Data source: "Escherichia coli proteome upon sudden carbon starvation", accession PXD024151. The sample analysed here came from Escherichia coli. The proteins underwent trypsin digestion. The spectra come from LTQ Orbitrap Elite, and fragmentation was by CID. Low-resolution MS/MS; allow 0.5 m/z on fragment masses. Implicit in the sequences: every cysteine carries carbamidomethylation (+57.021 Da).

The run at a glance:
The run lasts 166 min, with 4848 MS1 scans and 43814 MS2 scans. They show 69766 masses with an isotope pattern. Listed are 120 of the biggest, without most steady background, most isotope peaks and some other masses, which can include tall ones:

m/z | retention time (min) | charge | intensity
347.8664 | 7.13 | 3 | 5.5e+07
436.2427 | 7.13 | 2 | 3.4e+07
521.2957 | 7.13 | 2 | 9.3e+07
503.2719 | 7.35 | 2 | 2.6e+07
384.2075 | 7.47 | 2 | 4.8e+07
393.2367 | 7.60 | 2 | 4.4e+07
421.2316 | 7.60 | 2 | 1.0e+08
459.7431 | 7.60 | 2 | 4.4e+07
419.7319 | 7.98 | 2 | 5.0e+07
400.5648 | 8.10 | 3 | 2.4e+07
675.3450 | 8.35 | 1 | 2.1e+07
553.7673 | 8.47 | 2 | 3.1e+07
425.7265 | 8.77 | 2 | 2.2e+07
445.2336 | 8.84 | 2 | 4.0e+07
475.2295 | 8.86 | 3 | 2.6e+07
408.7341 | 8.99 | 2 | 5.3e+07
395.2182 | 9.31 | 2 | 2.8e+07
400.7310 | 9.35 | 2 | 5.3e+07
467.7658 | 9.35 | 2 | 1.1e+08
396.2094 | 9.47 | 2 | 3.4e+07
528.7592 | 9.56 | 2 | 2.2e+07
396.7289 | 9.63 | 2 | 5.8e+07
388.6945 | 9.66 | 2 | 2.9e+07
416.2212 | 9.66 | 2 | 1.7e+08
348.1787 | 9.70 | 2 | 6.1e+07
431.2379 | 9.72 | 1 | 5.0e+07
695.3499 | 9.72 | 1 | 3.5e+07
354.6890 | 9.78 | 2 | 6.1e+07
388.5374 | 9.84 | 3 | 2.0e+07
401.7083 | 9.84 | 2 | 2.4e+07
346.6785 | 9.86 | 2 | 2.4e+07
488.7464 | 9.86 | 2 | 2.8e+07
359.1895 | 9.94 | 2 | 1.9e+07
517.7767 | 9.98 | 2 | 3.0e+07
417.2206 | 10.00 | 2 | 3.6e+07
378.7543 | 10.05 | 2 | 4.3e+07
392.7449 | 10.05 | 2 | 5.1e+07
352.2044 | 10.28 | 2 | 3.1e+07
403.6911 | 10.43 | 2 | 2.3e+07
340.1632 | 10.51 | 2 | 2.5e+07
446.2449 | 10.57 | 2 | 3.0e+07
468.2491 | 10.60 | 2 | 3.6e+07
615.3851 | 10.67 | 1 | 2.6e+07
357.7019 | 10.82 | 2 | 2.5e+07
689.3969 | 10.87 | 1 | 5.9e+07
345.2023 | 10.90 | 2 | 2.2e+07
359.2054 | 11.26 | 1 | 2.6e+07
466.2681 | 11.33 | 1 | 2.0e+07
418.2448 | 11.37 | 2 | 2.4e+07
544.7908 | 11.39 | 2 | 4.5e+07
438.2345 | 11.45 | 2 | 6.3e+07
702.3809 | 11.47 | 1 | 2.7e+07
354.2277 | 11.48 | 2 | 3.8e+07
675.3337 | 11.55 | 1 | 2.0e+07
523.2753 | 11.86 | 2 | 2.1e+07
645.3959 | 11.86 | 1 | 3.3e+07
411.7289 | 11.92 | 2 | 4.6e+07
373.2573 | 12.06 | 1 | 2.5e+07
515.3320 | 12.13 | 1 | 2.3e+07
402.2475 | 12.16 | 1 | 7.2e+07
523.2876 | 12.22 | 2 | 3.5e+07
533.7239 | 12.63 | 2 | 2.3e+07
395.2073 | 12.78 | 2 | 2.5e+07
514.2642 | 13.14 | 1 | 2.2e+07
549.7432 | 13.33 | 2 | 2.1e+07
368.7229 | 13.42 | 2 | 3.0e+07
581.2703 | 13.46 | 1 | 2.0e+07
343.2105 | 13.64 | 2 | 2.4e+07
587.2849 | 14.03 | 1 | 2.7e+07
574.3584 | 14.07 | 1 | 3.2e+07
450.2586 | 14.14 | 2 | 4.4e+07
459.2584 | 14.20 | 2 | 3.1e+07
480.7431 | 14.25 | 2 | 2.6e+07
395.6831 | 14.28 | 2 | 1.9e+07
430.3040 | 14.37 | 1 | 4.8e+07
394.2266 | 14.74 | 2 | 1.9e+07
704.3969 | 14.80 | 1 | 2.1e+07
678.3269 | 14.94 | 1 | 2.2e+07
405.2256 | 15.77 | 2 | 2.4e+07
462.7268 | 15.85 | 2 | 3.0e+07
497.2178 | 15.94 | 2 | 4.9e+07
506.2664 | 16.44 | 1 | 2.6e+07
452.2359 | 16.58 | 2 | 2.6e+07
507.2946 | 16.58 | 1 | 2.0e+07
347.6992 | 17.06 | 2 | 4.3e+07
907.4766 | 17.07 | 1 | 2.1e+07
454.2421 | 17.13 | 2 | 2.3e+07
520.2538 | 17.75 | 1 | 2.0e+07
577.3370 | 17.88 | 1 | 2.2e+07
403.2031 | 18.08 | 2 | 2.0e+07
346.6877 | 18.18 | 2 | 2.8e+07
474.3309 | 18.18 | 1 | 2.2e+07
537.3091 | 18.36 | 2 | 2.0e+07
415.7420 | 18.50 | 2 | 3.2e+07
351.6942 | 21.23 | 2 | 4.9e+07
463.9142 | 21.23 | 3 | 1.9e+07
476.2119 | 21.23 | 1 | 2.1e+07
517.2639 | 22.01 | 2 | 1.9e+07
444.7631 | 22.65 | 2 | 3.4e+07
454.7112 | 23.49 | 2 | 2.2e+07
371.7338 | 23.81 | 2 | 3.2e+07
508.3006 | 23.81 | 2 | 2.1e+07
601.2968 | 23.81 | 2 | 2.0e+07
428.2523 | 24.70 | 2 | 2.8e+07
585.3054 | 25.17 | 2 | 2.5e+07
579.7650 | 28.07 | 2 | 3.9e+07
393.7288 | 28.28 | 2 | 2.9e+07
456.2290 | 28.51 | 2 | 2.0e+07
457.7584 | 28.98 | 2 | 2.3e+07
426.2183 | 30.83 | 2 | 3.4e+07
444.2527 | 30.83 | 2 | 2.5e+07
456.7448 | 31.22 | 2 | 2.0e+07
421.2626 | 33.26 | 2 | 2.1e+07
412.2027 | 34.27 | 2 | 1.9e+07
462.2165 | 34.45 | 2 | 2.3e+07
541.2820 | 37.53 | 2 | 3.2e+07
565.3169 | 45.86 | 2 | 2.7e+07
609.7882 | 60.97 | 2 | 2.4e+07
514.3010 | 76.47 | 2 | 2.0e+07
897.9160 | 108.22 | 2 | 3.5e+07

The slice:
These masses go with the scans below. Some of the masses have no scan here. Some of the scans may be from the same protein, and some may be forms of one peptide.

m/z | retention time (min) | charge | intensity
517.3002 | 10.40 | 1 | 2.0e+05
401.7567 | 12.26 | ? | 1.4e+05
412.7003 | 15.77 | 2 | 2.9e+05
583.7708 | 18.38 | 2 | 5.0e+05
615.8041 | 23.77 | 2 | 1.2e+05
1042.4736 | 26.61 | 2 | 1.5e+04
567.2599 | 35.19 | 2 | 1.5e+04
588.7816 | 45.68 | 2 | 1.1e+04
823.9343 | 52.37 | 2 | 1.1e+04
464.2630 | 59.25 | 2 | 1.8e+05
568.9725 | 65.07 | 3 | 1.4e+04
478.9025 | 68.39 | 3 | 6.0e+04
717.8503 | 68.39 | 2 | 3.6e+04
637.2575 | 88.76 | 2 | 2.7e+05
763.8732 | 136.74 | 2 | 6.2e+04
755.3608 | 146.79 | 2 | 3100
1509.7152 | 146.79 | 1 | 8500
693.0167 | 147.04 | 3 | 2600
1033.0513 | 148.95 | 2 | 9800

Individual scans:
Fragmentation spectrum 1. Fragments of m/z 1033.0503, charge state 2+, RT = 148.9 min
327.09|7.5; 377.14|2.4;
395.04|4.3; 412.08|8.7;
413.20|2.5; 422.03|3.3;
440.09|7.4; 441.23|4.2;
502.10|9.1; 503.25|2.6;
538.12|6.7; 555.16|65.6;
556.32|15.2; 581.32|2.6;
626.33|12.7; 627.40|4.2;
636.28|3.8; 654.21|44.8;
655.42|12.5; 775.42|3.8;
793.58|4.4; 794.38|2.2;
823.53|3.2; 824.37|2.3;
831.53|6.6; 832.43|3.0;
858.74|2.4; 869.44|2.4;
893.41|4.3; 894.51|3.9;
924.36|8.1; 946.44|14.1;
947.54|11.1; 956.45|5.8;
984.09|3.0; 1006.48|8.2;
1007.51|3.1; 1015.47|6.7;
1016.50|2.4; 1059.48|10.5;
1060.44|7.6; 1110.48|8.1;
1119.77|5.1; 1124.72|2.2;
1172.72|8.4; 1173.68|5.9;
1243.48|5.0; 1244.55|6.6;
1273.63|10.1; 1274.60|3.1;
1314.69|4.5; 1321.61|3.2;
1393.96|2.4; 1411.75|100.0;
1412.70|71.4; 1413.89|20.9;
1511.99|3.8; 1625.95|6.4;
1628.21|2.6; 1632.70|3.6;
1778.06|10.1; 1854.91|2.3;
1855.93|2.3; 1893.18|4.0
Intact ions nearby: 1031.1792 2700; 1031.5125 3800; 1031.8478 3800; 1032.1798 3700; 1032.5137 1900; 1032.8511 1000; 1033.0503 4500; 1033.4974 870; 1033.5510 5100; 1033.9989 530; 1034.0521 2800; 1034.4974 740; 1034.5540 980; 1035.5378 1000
Marked peaks: 502.10 = y4, 831.53 = y7 +SEI, 946.44 = y8 +D, 1059.48 = y9 +I, 1172.72 = y10 +L, 1314.69 = y12 +AA, 1411.75 = y13 +P, 1625.95 = y15 +DV, 327.09 = b3 +[Delta:H(2)C(2)]-AND, 440.09 = b4 +I, 555.16 = b5 +D, 654.21 = b6 +V, 893.41 = b9 +PAA, 1006.48 = b10 +L, 1321.61 = b13 +IDS, 422.03 = b4-H2O, 538.12 = b5-NH3, 636.28 = b6-H2O, 412.08 = a4, 626.33 = a6, 503.25 = y4 M+1, 556.32 = b5 M+1, 832.43 = y7 M+1, 1007.51 = b10 M+1, 1060.44 = y9 M+1, 1173.68 = y10 M+1, 1412.70 = y13 M+1
Likeliest peptide: [Delta:H(2)C(2)]-ANDIDVPAALIDSEIDVLR
Confidence: 90%
Source protein: Trigger factor (tig, P0A851)

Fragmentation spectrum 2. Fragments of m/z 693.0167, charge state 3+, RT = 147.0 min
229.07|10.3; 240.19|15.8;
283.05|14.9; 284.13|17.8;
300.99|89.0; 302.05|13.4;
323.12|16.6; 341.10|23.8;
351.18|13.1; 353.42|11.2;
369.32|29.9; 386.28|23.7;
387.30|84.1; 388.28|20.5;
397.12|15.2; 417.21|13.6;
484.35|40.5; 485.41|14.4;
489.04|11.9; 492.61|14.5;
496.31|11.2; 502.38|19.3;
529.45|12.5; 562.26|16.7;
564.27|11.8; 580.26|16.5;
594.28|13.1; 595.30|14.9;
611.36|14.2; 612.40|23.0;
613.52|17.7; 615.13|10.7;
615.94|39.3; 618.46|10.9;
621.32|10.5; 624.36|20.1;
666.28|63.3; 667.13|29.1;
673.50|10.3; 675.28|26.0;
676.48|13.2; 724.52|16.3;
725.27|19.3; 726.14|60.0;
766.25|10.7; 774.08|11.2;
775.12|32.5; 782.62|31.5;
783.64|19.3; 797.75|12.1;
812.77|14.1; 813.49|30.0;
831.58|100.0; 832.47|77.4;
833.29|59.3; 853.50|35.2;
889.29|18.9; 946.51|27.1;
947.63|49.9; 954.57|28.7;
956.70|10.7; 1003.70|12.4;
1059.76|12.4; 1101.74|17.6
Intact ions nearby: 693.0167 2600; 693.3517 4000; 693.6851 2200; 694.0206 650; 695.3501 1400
Marked peaks: 387.30 = y3 +VLR, 502.38 = y4 +D, 831.58 = y7 +SEI, 775.12 = y14++, 889.29 = y16++ +ID, 946.51 = y17++ +D, 1003.70 = y18++ +N, 300.99 = b3 +AND, 369.32 = y3-H2O, 813.49 = y7-H2O, 283.05 = b3-H2O, 284.13 = b3-NH3, 397.12 = b4-NH3, 611.36 = b6-NH3, 725.27 = b7 or y13++, 388.28 = y3 M+1
Likeliest peptide: ANDIDVPAALIDSEIDVLR plus a potassium ion in place of a proton (+37.956 Da), site not determined
Confidence: 90%
Source protein: Trigger factor (tig, P0A851)

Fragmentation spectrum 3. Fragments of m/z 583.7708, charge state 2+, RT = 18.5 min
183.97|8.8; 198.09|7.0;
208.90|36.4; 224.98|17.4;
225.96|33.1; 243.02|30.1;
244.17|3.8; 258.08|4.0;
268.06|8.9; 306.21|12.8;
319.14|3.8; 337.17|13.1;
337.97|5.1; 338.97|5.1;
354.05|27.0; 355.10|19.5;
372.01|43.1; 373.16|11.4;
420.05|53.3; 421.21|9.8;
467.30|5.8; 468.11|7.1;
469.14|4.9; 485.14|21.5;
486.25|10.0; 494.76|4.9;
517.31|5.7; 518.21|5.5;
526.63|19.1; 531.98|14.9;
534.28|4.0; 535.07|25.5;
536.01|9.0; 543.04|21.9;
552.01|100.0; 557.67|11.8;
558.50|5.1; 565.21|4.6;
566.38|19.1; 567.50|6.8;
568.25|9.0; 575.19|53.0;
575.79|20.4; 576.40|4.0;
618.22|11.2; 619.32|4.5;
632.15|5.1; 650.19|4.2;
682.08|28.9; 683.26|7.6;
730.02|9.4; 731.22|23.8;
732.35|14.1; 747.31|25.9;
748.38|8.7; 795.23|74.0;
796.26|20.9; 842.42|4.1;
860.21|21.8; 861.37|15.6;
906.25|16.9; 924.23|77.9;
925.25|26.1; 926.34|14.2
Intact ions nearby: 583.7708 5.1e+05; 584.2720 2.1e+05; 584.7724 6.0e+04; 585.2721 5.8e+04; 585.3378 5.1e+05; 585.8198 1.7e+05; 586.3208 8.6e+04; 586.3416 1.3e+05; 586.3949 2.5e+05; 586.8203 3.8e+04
Marked peaks: 420.05 = y3 +NMR, 535.07 = y4 +D, 268.06 = y4++, 682.08 = y5 +M[Oxidation], 795.23 = y6 +L, 924.23 = y7 +E, 526.63 = y8++ +K, 243.02 = b2 +NK, 372.01 = b3 +E, 485.14 = b4 +L, 632.15 = b5 +M[Oxidation], 747.31 = b6 +D, 906.25 = y7-H2O, 224.98 = b2-H2O, 225.96 = b2-NH3, 354.05 = b3-H2O, 468.11 = b4-NH3, 373.16 = b3 M+1, 421.21 = y3 M+1, 536.01 = y4 M+1, 683.26 = y5 M+1, 748.38 = b6 M+1, 796.26 = y6 M+1, 925.25 = y7 M+1
Likeliest peptide: NKELM[Oxidation]DNMR
Confidence: 99%
Source protein: Trigger factor (tig, P0A851)

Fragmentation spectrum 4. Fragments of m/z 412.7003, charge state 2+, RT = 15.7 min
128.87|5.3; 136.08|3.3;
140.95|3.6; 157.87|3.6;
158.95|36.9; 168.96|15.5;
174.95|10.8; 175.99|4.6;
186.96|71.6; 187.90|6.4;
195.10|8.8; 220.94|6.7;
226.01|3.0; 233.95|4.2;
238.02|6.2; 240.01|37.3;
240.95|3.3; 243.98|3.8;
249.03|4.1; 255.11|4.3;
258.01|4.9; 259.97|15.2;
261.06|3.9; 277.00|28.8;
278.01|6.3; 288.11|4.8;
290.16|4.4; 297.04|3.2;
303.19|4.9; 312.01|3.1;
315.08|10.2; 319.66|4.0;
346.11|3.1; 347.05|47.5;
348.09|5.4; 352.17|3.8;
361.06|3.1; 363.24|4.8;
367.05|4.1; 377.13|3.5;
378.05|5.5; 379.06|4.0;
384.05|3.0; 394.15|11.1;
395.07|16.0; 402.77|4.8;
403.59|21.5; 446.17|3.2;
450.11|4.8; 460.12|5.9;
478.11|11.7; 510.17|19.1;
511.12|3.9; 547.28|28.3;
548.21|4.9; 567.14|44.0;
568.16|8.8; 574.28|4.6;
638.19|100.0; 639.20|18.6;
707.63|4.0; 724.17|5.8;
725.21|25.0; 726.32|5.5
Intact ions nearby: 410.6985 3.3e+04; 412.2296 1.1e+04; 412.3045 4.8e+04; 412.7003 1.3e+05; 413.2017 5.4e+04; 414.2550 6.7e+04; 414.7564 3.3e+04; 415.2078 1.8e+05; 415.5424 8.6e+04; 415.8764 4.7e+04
Marked peaks: 174.95 = y1 +R, 290.16 = y2 +D, 347.05 = y3 +G, 510.17 = y4 +Y, 567.14 = y5 +G, 638.19 = y6 +A, 725.21 = y7 +S, 186.96 = b2 +VS, 258.01 = b3 +A, 315.08 = b4 +G, 478.11 = b5 +Y, 168.96 = b2-H2O, 240.01 = b3-H2O, 297.04 = b4-H2O, 460.12 = b5-H2O, 158.95 = a2, 450.11 = a5, 403.59 = precursor-H2O++, 136.08 = imm(Y), 511.12 = y4 M+1, 568.16 = y5 M+1, 639.20 = y6 M+1, 726.32 = y7 M+1
Likeliest peptide: VSAGYGDR
Confidence: 99%
Source protein: Probable ATP-binding protein YheS (yheS, P63390)

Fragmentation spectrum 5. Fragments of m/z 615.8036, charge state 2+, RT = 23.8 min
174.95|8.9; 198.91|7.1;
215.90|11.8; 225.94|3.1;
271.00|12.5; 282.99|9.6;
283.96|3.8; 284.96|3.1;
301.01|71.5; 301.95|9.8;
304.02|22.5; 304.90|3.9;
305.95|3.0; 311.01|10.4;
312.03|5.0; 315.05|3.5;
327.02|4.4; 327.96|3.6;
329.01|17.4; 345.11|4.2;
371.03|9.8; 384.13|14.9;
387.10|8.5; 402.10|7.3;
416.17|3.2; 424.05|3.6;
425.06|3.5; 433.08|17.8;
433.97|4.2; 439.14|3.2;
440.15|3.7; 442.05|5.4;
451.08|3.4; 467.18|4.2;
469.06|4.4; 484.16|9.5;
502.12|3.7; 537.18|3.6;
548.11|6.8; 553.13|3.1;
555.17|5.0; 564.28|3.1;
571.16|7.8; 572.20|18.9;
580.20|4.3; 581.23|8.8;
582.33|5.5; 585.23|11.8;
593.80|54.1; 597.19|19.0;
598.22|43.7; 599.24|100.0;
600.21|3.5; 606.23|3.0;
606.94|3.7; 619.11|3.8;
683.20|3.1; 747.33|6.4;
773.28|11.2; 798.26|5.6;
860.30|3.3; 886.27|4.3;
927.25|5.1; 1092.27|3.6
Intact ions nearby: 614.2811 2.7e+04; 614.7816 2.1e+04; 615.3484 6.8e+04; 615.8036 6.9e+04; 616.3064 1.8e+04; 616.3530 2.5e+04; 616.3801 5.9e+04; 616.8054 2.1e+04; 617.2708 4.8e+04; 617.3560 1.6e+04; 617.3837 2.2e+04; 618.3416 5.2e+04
Marked peaks: none
Likeliest peptide: no confident match

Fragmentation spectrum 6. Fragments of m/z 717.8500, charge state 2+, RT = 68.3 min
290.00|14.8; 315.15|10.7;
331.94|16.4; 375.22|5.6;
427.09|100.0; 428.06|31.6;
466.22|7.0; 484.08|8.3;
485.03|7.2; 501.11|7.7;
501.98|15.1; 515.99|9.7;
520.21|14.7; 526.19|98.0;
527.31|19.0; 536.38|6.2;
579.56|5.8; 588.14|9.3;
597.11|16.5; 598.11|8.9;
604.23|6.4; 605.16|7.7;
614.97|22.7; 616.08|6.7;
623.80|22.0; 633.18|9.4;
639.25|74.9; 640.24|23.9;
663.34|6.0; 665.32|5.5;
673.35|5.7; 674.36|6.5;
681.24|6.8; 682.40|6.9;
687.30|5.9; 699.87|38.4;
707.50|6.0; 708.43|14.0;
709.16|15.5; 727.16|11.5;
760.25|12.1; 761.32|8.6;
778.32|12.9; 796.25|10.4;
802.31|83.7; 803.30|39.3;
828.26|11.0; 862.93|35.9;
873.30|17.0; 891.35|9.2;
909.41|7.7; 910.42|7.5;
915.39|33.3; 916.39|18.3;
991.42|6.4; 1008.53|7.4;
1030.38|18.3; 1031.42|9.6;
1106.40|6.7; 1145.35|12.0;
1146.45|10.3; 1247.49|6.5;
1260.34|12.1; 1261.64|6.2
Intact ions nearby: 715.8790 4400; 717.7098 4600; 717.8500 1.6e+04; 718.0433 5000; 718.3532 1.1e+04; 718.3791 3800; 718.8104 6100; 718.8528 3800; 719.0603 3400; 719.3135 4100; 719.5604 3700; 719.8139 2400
Marked peaks: 427.09 = y3 +HDR, 526.19 = y4 +V, 639.25 = y5 +L, 802.31 = y6 +Y, 915.39 = y7 +L, 1030.38 = y8 +D, 623.80 = y10++ +TD, 674.36 = y11++ +T, 520.21 = b5, 633.18 = b6 +L, 796.25 = b7 +Y, 909.41 = b8 +L, 1008.53 = b9 +V, 1260.34 = b11 +HD, 665.32 = y11-H2O++, 501.98 = b5-H2O, 891.35 = b8-H2O, 605.16 = a6, 290.00 = y2 or b3, 1145.35 = b10 or y9, 428.06 = y3 M+1, 527.31 = y4 M+1, 640.24 = y5 M+1, 803.30 = y6 M+1, 916.39 = y7 M+1, 1031.42 = y8 M+1
Likeliest peptide: STTDDLYLVHDR
Confidence: 99%
Source protein: Probable ATP-binding protein YheS (yheS, P63390)

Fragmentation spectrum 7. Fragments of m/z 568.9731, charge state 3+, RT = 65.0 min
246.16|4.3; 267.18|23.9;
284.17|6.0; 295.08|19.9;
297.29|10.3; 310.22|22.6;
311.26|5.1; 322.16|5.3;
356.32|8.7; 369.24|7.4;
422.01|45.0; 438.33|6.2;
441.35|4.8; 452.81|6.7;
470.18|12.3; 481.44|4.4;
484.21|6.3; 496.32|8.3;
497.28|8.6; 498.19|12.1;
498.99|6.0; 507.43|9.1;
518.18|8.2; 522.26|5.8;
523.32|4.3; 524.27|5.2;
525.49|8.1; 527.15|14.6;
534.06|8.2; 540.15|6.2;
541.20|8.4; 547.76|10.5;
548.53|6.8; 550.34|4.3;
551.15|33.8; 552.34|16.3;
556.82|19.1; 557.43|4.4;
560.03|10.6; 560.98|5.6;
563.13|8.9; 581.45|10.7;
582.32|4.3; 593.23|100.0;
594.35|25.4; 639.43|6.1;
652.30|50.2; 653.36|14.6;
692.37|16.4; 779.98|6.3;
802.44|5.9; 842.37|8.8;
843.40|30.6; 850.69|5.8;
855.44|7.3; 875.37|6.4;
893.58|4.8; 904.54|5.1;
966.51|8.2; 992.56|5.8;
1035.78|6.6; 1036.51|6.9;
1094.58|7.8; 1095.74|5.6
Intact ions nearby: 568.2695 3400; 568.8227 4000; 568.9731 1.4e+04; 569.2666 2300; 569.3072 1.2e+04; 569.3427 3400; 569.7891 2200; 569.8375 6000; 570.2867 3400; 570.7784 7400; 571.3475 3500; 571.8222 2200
Marked peaks: 310.22 = y2 +YK, 496.32 = y4 +GE, 593.23 = y5 +P, 297.29 = y5++, 692.37 = y6 +V, 855.44 = y7 +Y, 527.15 = y9++ +PT, 356.32 = b3 +KIN, 524.27 = b5 +PA, 581.45 = b6 +G, 652.30 = b7 +A, 850.69 = b9 +PT, 507.43 = b10++ +Y, 556.82 = b11++ +V, 1094.58 = b11-H2O, 547.76 = b11-H2O++, 582.32 = b6 M+1, 594.35 = y5 M+1, 653.36 = b7 M+1, 1095.74 = b11-H2O M+1
Likeliest peptide: KINPAGAPTYVPGEYK
Confidence: 99%
Source protein: Trigger factor (tig, P0A851)

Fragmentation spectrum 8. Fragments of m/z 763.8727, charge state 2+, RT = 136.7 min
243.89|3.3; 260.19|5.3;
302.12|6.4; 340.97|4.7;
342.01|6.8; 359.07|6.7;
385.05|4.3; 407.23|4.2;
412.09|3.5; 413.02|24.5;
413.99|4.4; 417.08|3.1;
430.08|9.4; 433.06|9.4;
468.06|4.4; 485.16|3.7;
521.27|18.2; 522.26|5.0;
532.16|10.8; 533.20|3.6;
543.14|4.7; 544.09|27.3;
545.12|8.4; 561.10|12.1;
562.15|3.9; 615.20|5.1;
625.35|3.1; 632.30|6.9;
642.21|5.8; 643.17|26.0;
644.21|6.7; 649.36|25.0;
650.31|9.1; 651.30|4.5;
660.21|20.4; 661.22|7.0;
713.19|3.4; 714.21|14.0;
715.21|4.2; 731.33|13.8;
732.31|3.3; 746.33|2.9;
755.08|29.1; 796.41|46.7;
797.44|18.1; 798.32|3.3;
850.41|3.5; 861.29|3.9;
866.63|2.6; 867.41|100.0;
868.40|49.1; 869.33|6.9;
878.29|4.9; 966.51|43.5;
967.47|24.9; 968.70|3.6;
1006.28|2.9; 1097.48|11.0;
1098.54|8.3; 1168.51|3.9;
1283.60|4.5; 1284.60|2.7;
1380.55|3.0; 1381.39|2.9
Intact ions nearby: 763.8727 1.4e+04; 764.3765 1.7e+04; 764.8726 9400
Marked peaks: 260.19 = y2 +IK, 407.23 = y3 +F, 521.27 = y4 +N, 649.36 = y5 +Q, 796.41 = y6 +F, 867.41 = y7 +A, 966.51 = y8 +V, 1097.48 = y9 +M, 1168.51 = y10 +A, 1283.60 = y11 +D, 359.07 = b3 +QDD, 430.08 = b4 +A, 561.10 = b5 +M, 660.21 = b6 +V, 731.33 = b7 +A, 878.29 = b8 +F, 1006.28 = b9 +Q, 1380.55 = b12 +NFI, 340.97 = b3-H2O, 342.01 = b3-NH3, 412.09 = b4-H2O, 413.02 = b4-NH3, 543.14 = b5-H2O, 544.09 = b5-NH3, 642.21 = b6-H2O, 643.17 = b6-NH3, 713.19 = b7-H2O, 714.21 = b7-NH3, 861.29 = b8-NH3, 755.08 = precursor-H2O++, 413.99 = b4-NH3 M+1, 522.26 = y4 M+1, 545.12 = b5-NH3 M+1, 562.15 = b5 M+1, 644.21 = b6-NH3 M+1, 650.31 = y5 M+1, 661.22 = b6 M+1, 715.21 = b7-NH3 M+1, 732.31 = b7 M+1, 797.44 = y6 M+1, 868.40 = y7 M+1, 967.47 = y8 M+1, 1098.54 = y9 M+1, 1284.60 = y11 M+1, 1381.39 = b12 M+1
Likeliest peptide: QDDAMVAFQNFIK
Confidence: 99%
Source protein: Cell division coordinator CpoB (cpoB, P45955)

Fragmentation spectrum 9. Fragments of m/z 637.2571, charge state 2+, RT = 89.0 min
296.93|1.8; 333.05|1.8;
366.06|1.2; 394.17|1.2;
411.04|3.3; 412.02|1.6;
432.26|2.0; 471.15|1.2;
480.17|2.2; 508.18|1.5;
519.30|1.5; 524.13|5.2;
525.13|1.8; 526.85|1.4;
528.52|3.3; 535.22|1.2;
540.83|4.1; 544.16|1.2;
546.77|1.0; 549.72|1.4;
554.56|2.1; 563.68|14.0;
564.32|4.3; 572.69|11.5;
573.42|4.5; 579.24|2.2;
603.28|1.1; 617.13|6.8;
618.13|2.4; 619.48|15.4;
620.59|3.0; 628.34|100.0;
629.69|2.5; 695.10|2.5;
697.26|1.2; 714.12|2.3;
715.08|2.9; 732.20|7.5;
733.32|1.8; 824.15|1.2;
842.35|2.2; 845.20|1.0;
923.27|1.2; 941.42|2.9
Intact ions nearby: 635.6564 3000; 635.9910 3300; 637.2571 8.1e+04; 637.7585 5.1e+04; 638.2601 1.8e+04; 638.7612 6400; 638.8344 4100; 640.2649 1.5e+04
Marked peaks: 432.26 = y5, 579.24 = y6 +F, 732.20 = y7 +D[Cation:Ca], 695.10 = b6, 842.35 = b7 +F, 411.04 = b4-H2O, 524.13 = b5-H2O, 628.34 = precursor-H2O++, 525.13 = b5-H2O M+1, 733.32 = y7 M+1
Likeliest peptide: EGQNLDFVGGAE, carrying a calcium ion in place of two protons (+37.947 Da) at an undetermined site
Confidence: 40%
Next best: none of these (prob. 60%)
Source protein: Large ribosomal subunit protein uL23 (rplW, P0ADZ2), if the peptide is right

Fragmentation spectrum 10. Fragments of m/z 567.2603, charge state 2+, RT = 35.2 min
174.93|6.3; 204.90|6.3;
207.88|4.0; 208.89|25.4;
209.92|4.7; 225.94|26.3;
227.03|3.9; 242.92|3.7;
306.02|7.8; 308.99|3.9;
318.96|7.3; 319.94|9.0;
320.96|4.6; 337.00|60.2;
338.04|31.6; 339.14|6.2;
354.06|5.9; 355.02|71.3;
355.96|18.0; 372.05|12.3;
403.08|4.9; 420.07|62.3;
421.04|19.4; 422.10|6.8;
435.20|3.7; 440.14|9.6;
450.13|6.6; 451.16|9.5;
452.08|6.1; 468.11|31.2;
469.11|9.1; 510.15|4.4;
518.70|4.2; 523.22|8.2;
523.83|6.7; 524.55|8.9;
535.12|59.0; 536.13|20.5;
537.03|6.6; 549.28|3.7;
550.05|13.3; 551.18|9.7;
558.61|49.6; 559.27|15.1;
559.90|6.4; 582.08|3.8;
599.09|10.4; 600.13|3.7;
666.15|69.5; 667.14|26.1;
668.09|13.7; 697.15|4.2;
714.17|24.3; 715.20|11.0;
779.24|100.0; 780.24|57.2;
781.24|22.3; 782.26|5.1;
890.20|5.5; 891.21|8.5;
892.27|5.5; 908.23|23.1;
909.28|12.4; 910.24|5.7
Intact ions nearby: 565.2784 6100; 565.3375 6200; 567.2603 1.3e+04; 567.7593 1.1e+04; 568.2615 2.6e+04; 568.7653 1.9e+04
Against scan 3, this peptide measures about 33.02 Da lighter. Recurring here: that scan's y3 and y4. Shifted by that mass: that scan's b5 to 599.09, b6 to 714.17.
Marked peaks: 174.93 = y1 +R, 306.02 = y2 +M, 420.07 = y3 +N, 535.12 = y4 +D, 666.15 = y5 +M, 779.24 = y6 +L, 908.23 = y7 +E, 518.70 = y8++ +K, 225.94 = b2 +N[Ammonia-loss]K, 355.02 = b3 +E, 468.11 = b4 +L, 599.09 = b5 +M, 714.17 = b6 +D, 403.08 = y3-NH3, 890.20 = y7-H2O, 891.21 = y7-NH3, 208.89 = b2-NH3, 337.00 = b3-H2O, 450.13 = b4-H2O, 451.16 = b4-NH3, 582.08 = b5-NH3, 697.15 = b6-NH3, 440.14 = a4, 558.61 = precursor-H2O++, 355.96 = b3 M+1, 421.04 = y3 M+1, 469.11 = b4 M+1, 536.13 = y4 M+1, 600.13 = b5 M+1, 667.14 = y5 M+1, 715.20 = b6 M+1, 780.24 = y6 M+1, 892.27 = y7-NH3 M+1, 909.28 = y7 M+1
Likeliest peptide: N[Ammonia-loss]KELMDNMR
Confidence: 70%
Next best: none of these (prob. 30%)
Source protein: Trigger factor (tig, P0A851), if the peptide is right

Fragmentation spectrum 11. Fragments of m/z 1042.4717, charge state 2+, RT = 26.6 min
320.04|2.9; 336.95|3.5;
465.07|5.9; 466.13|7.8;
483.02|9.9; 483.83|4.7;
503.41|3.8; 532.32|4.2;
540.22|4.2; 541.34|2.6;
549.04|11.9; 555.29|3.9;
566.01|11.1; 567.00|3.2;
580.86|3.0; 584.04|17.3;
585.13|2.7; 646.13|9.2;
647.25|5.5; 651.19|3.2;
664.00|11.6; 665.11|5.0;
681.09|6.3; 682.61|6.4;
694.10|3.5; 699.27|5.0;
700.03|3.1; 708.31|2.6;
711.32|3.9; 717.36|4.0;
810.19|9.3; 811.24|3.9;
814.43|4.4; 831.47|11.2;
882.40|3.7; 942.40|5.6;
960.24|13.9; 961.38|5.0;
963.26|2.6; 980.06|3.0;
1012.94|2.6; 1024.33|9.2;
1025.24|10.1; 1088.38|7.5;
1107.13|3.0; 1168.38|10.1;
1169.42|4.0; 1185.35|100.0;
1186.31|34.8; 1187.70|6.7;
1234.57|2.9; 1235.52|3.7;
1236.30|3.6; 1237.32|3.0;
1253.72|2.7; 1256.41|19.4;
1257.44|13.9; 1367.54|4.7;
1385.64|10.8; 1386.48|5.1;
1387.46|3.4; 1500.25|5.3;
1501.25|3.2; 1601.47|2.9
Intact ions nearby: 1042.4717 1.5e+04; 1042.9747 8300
Marked peaks: 646.13 = y6, 960.24 = y9 +ENA, 1088.38 = y10 +K, 1185.35 = y11 +P, 1256.41 = y12 +A, 1385.64 = y13 +E, 483.02 = b4, 584.04 = b5 +T, 942.40 = y9-H2O, 1168.38 = y11-NH3, 336.95 = b3-H2O, 465.07 = b4-H2O, 466.13 = b4-NH3, 566.01 = b5-H2O, 681.09 = b6-H2O, 810.19 = b7-H2O, 585.13 = b5 M+1, 961.38 = y9 M+1, 1169.42 = y11-NH3 M+1, 1186.31 = y11 M+1, 1257.44 = y12 M+1, 1386.48 = y13 M+1
Likeliest peptide: [Gln->pyro-Glu]-QENQTDEAPKENANSAQAR
Confidence: 99%
Source protein: Probable ATP-binding protein YheS (yheS, P63390)

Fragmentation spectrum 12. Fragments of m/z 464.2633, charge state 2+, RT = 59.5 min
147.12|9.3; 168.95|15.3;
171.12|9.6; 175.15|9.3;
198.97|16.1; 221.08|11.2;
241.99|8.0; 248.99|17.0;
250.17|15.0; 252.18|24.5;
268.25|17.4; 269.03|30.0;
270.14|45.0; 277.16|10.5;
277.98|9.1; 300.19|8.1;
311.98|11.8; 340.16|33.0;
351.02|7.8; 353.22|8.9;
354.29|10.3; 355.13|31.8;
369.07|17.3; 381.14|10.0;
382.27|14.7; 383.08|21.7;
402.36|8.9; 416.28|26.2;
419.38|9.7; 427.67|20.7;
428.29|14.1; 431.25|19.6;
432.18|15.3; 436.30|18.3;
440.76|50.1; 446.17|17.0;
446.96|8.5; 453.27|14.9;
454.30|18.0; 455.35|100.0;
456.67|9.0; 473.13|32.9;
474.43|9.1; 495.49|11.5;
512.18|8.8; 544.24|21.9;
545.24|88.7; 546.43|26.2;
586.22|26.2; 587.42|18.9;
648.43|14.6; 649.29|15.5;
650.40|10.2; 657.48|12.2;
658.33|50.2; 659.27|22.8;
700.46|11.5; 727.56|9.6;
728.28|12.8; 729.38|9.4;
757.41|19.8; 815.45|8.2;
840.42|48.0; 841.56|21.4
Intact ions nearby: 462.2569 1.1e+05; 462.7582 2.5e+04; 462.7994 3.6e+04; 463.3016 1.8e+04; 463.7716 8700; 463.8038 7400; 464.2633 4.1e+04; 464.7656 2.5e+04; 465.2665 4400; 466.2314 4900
Marked peaks: 147.12 = y1 +K, 416.28 = y4 +GLV, 545.24 = y5 +E, 658.33 = y6 +I, 729.38 = y7 +A, 840.42 = y8 +Q[Ammonia-loss], 198.97 = b2 +SQ[Ammonia-loss], 270.14 = b3 +A, 383.08 = b4 +I, 512.18 = b5 +E, 241.99 = a3, 455.35 = precursor-H2O++, 546.43 = y5 M+1, 659.27 = y6 M+1, 841.56 = y8 M+1
Likeliest peptide: SQ[Ammonia-loss]AIEGLVK
Confidence: 75%
Next best: none of these (prob. 25%)
Source protein: Trigger factor (tig, P0A851), if the peptide is right

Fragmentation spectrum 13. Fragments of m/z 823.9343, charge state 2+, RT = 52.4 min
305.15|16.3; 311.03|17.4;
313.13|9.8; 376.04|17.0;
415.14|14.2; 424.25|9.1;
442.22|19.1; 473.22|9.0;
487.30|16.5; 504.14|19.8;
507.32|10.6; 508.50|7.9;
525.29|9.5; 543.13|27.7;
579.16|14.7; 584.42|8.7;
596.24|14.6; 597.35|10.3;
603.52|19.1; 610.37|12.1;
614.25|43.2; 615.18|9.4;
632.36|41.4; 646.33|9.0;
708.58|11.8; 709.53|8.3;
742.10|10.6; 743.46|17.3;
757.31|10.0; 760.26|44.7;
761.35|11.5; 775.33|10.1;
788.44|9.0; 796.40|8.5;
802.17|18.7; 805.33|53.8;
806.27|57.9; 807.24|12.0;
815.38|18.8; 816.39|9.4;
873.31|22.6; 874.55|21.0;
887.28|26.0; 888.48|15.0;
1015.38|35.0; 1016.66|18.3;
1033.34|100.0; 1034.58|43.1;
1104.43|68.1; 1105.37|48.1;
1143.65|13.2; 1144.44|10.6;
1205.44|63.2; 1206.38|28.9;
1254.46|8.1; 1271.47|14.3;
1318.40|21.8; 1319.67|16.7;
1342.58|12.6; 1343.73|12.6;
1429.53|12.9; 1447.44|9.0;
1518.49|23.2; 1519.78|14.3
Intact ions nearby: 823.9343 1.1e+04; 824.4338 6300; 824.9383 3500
Marked peaks: 305.15 = y3 +SAK, 376.04 = y4 +A, 504.14 = y5 +Q, 632.36 = y6 +Q, 760.26 = y7 +Q, 873.31 = y8 +L, 1033.34 = y9 +C, 1104.43 = y10 +A, 1205.44 = y11 +T, 1318.40 = y12 +L, 1447.44 = y13 +E, 1518.49 = y14 +A, 442.22 = b4, 543.13 = b5 +T, 614.25 = b6 +A, 887.28 = b8 +CL, 1015.38 = b9 +Q, 1271.47 = b11 +QQ, 1342.58 = b12 +A, 1429.53 = b13 +S, 311.03 = b3-H2O, 596.24 = b6-H2O, 757.31 = b7-NH3, 1254.46 = b11-NH3, 761.35 = y7 M+1, 888.48 = b8 M+1, 1105.37 = y10 M+1, 1206.38 = y11 M+1, 1343.73 = b12 M+1
Likeliest peptide: KAELTACLQQQASAK
Confidence: 99%
Source protein: Probable ATP-binding protein YheS (yheS, P63390)

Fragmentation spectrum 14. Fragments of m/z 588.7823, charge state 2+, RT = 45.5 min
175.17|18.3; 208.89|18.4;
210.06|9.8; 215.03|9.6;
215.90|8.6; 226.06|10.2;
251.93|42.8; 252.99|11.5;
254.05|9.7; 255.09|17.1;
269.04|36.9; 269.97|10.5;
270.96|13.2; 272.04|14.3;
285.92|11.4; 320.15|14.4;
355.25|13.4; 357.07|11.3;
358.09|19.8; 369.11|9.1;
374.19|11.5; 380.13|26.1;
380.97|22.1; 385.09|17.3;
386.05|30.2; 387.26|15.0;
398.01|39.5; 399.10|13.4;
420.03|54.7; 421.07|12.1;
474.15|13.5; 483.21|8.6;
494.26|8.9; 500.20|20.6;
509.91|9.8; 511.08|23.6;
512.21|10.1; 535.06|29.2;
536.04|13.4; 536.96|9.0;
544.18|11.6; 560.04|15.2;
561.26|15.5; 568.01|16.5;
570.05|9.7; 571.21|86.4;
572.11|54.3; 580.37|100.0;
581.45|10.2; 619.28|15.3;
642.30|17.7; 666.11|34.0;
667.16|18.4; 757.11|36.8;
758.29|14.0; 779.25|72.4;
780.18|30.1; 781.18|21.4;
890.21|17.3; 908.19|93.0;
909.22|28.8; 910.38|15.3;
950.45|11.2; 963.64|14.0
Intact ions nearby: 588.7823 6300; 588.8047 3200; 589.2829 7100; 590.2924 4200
Relative to scan 3, this peptide measures about 10.02 Da heavier. The peaks in common include that scan's y3 and y4. Shifted by that mass: scan 3's b5 to 642.30, b6 to 757.11.
Marked peaks: 420.03 = y3 +NMR, 535.06 = y4 +D, 666.11 = y5 +M, 779.25 = y6 +L, 908.19 = y7 +E, 269.04 = b2 +[Delta:H(2)C(2)]-NK, 398.01 = b3 +E, 511.08 = b4 +L, 642.30 = b5 +M, 757.11 = b6 +D, 890.21 = y7-H2O, 251.93 = b2-NH3, 380.13 = b3-H2O, 399.10 = b3 M+1, 421.07 = y3 M+1, 512.21 = b4 M+1, 536.04 = y4 M+1, 667.16 = y5 M+1, 758.29 = b6 M+1, 780.18 = y6 M+1, 909.22 = y7 M+1
Likeliest peptide: [Delta:H(2)C(2)]-NKELMDNMR
Confidence: 80%
Next best: none of these (prob. 20%)
Source protein: Trigger factor (tig, P0A851), if the peptide is right

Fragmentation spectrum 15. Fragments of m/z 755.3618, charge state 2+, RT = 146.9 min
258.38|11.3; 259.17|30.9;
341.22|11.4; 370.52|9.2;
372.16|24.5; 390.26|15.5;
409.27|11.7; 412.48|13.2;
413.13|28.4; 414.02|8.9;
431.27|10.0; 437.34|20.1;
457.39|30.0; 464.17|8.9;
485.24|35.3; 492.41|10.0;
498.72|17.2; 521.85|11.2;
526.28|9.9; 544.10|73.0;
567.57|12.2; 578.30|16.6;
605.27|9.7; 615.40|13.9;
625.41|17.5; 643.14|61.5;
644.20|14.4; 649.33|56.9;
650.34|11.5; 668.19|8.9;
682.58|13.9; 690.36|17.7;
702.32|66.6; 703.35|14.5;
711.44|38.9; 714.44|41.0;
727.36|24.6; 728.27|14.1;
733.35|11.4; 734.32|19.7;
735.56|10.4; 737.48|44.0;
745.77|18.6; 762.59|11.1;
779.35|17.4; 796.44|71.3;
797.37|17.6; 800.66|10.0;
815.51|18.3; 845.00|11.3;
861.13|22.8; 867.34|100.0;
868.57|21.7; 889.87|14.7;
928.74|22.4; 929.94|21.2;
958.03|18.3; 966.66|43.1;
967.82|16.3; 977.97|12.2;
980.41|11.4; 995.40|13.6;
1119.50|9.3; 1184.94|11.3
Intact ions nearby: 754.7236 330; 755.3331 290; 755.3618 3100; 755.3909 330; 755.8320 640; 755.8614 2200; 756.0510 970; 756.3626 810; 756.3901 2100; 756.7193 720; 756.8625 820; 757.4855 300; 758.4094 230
Against scan 8, the neutral mass is about 17.02 Da lighter. Shared peaks include scan 8's y5, y6, y7 and y8. Moved by the same mass: that scan's b4 to 413.13, b5 to 544.10, b6 to 643.14, b7 to 714.44, b8 to 861.13.
Marked peaks: 649.33 = y5, 796.44 = y6 +F, 867.34 = y7 +A, 966.66 = y8 +V, 413.13 = b4, 544.10 = b5 +M, 643.14 = b6 +V, 714.44 = b7 +A, 861.13 = b8 +F, 779.35 = y6-NH3, 414.02 = b4 M+1, 644.20 = b6 M+1, 650.34 = y5 M+1, 797.37 = y6 M+1, 967.82 = y8 M+1
Likeliest peptide: [Gln->pyro-Glu]-QDDAMVAFQNFIK
Confidence: 90%
Source protein: Cell division coordinator CpoB (cpoB, P45955)

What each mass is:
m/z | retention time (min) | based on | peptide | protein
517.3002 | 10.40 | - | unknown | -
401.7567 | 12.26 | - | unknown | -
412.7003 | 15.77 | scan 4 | VSAGYGDR | yheS
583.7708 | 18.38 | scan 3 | NKELM[Oxidation]DNMR | tig
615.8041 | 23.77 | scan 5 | unknown | -
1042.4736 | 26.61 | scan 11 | [Gln->pyro-Glu]-QENQTDEAPKENANSAQAR | yheS
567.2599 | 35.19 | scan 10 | N[Ammonia-loss]KELMDNMR (uncertain) | tig, if the peptide is right
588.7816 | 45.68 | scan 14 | [Delta:H(2)C(2)]-NKELMDNMR (uncertain) | tig, if the peptide is right
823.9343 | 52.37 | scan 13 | KAELTACLQQQASAK | yheS
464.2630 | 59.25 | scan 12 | SQ[Ammonia-loss]AIEGLVK (uncertain) | tig, if the peptide is right
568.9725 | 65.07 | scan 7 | KINPAGAPTYVPGEYK | tig
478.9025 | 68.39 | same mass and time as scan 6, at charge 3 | STTDDLYLVHDR | yheS
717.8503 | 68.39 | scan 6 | STTDDLYLVHDR | yheS
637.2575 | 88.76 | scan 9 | EGQNLDFVGGAE, carrying a calcium ion in place of two protons (+37.947 Da) at an undetermined site (only a guess) | rplW, if the peptide is right
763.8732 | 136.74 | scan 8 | QDDAMVAFQNFIK | cpoB
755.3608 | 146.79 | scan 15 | [Gln->pyro-Glu]-QDDAMVAFQNFIK | cpoB
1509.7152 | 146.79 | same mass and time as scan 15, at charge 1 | [Gln->pyro-Glu]-QDDAMVAFQNFIK | cpoB
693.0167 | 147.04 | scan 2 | ANDIDVPAALIDSEIDVLR with a potassium ion in place of a proton (+37.956 Da) (unlocalised) | tig
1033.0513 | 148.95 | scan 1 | [Delta:H(2)C(2)]-ANDIDVPAALIDSEIDVLR | tig

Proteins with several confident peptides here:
- Scans 1, 2, 3 and 7: 3 peptides of Trigger factor (tig, P0A851). These scans cover residues 83-98, 297-315 and 391-399 of its 432 residues. Scans 10, 12 and 14 may belong here too.
- Scans 4, 6, 11 and 13: 4 peptides of Probable ATP-binding protein YheS (yheS, P63390). These scans cover residues 318-325, 492-503, 525-543 and 596-610 of its 637 residues.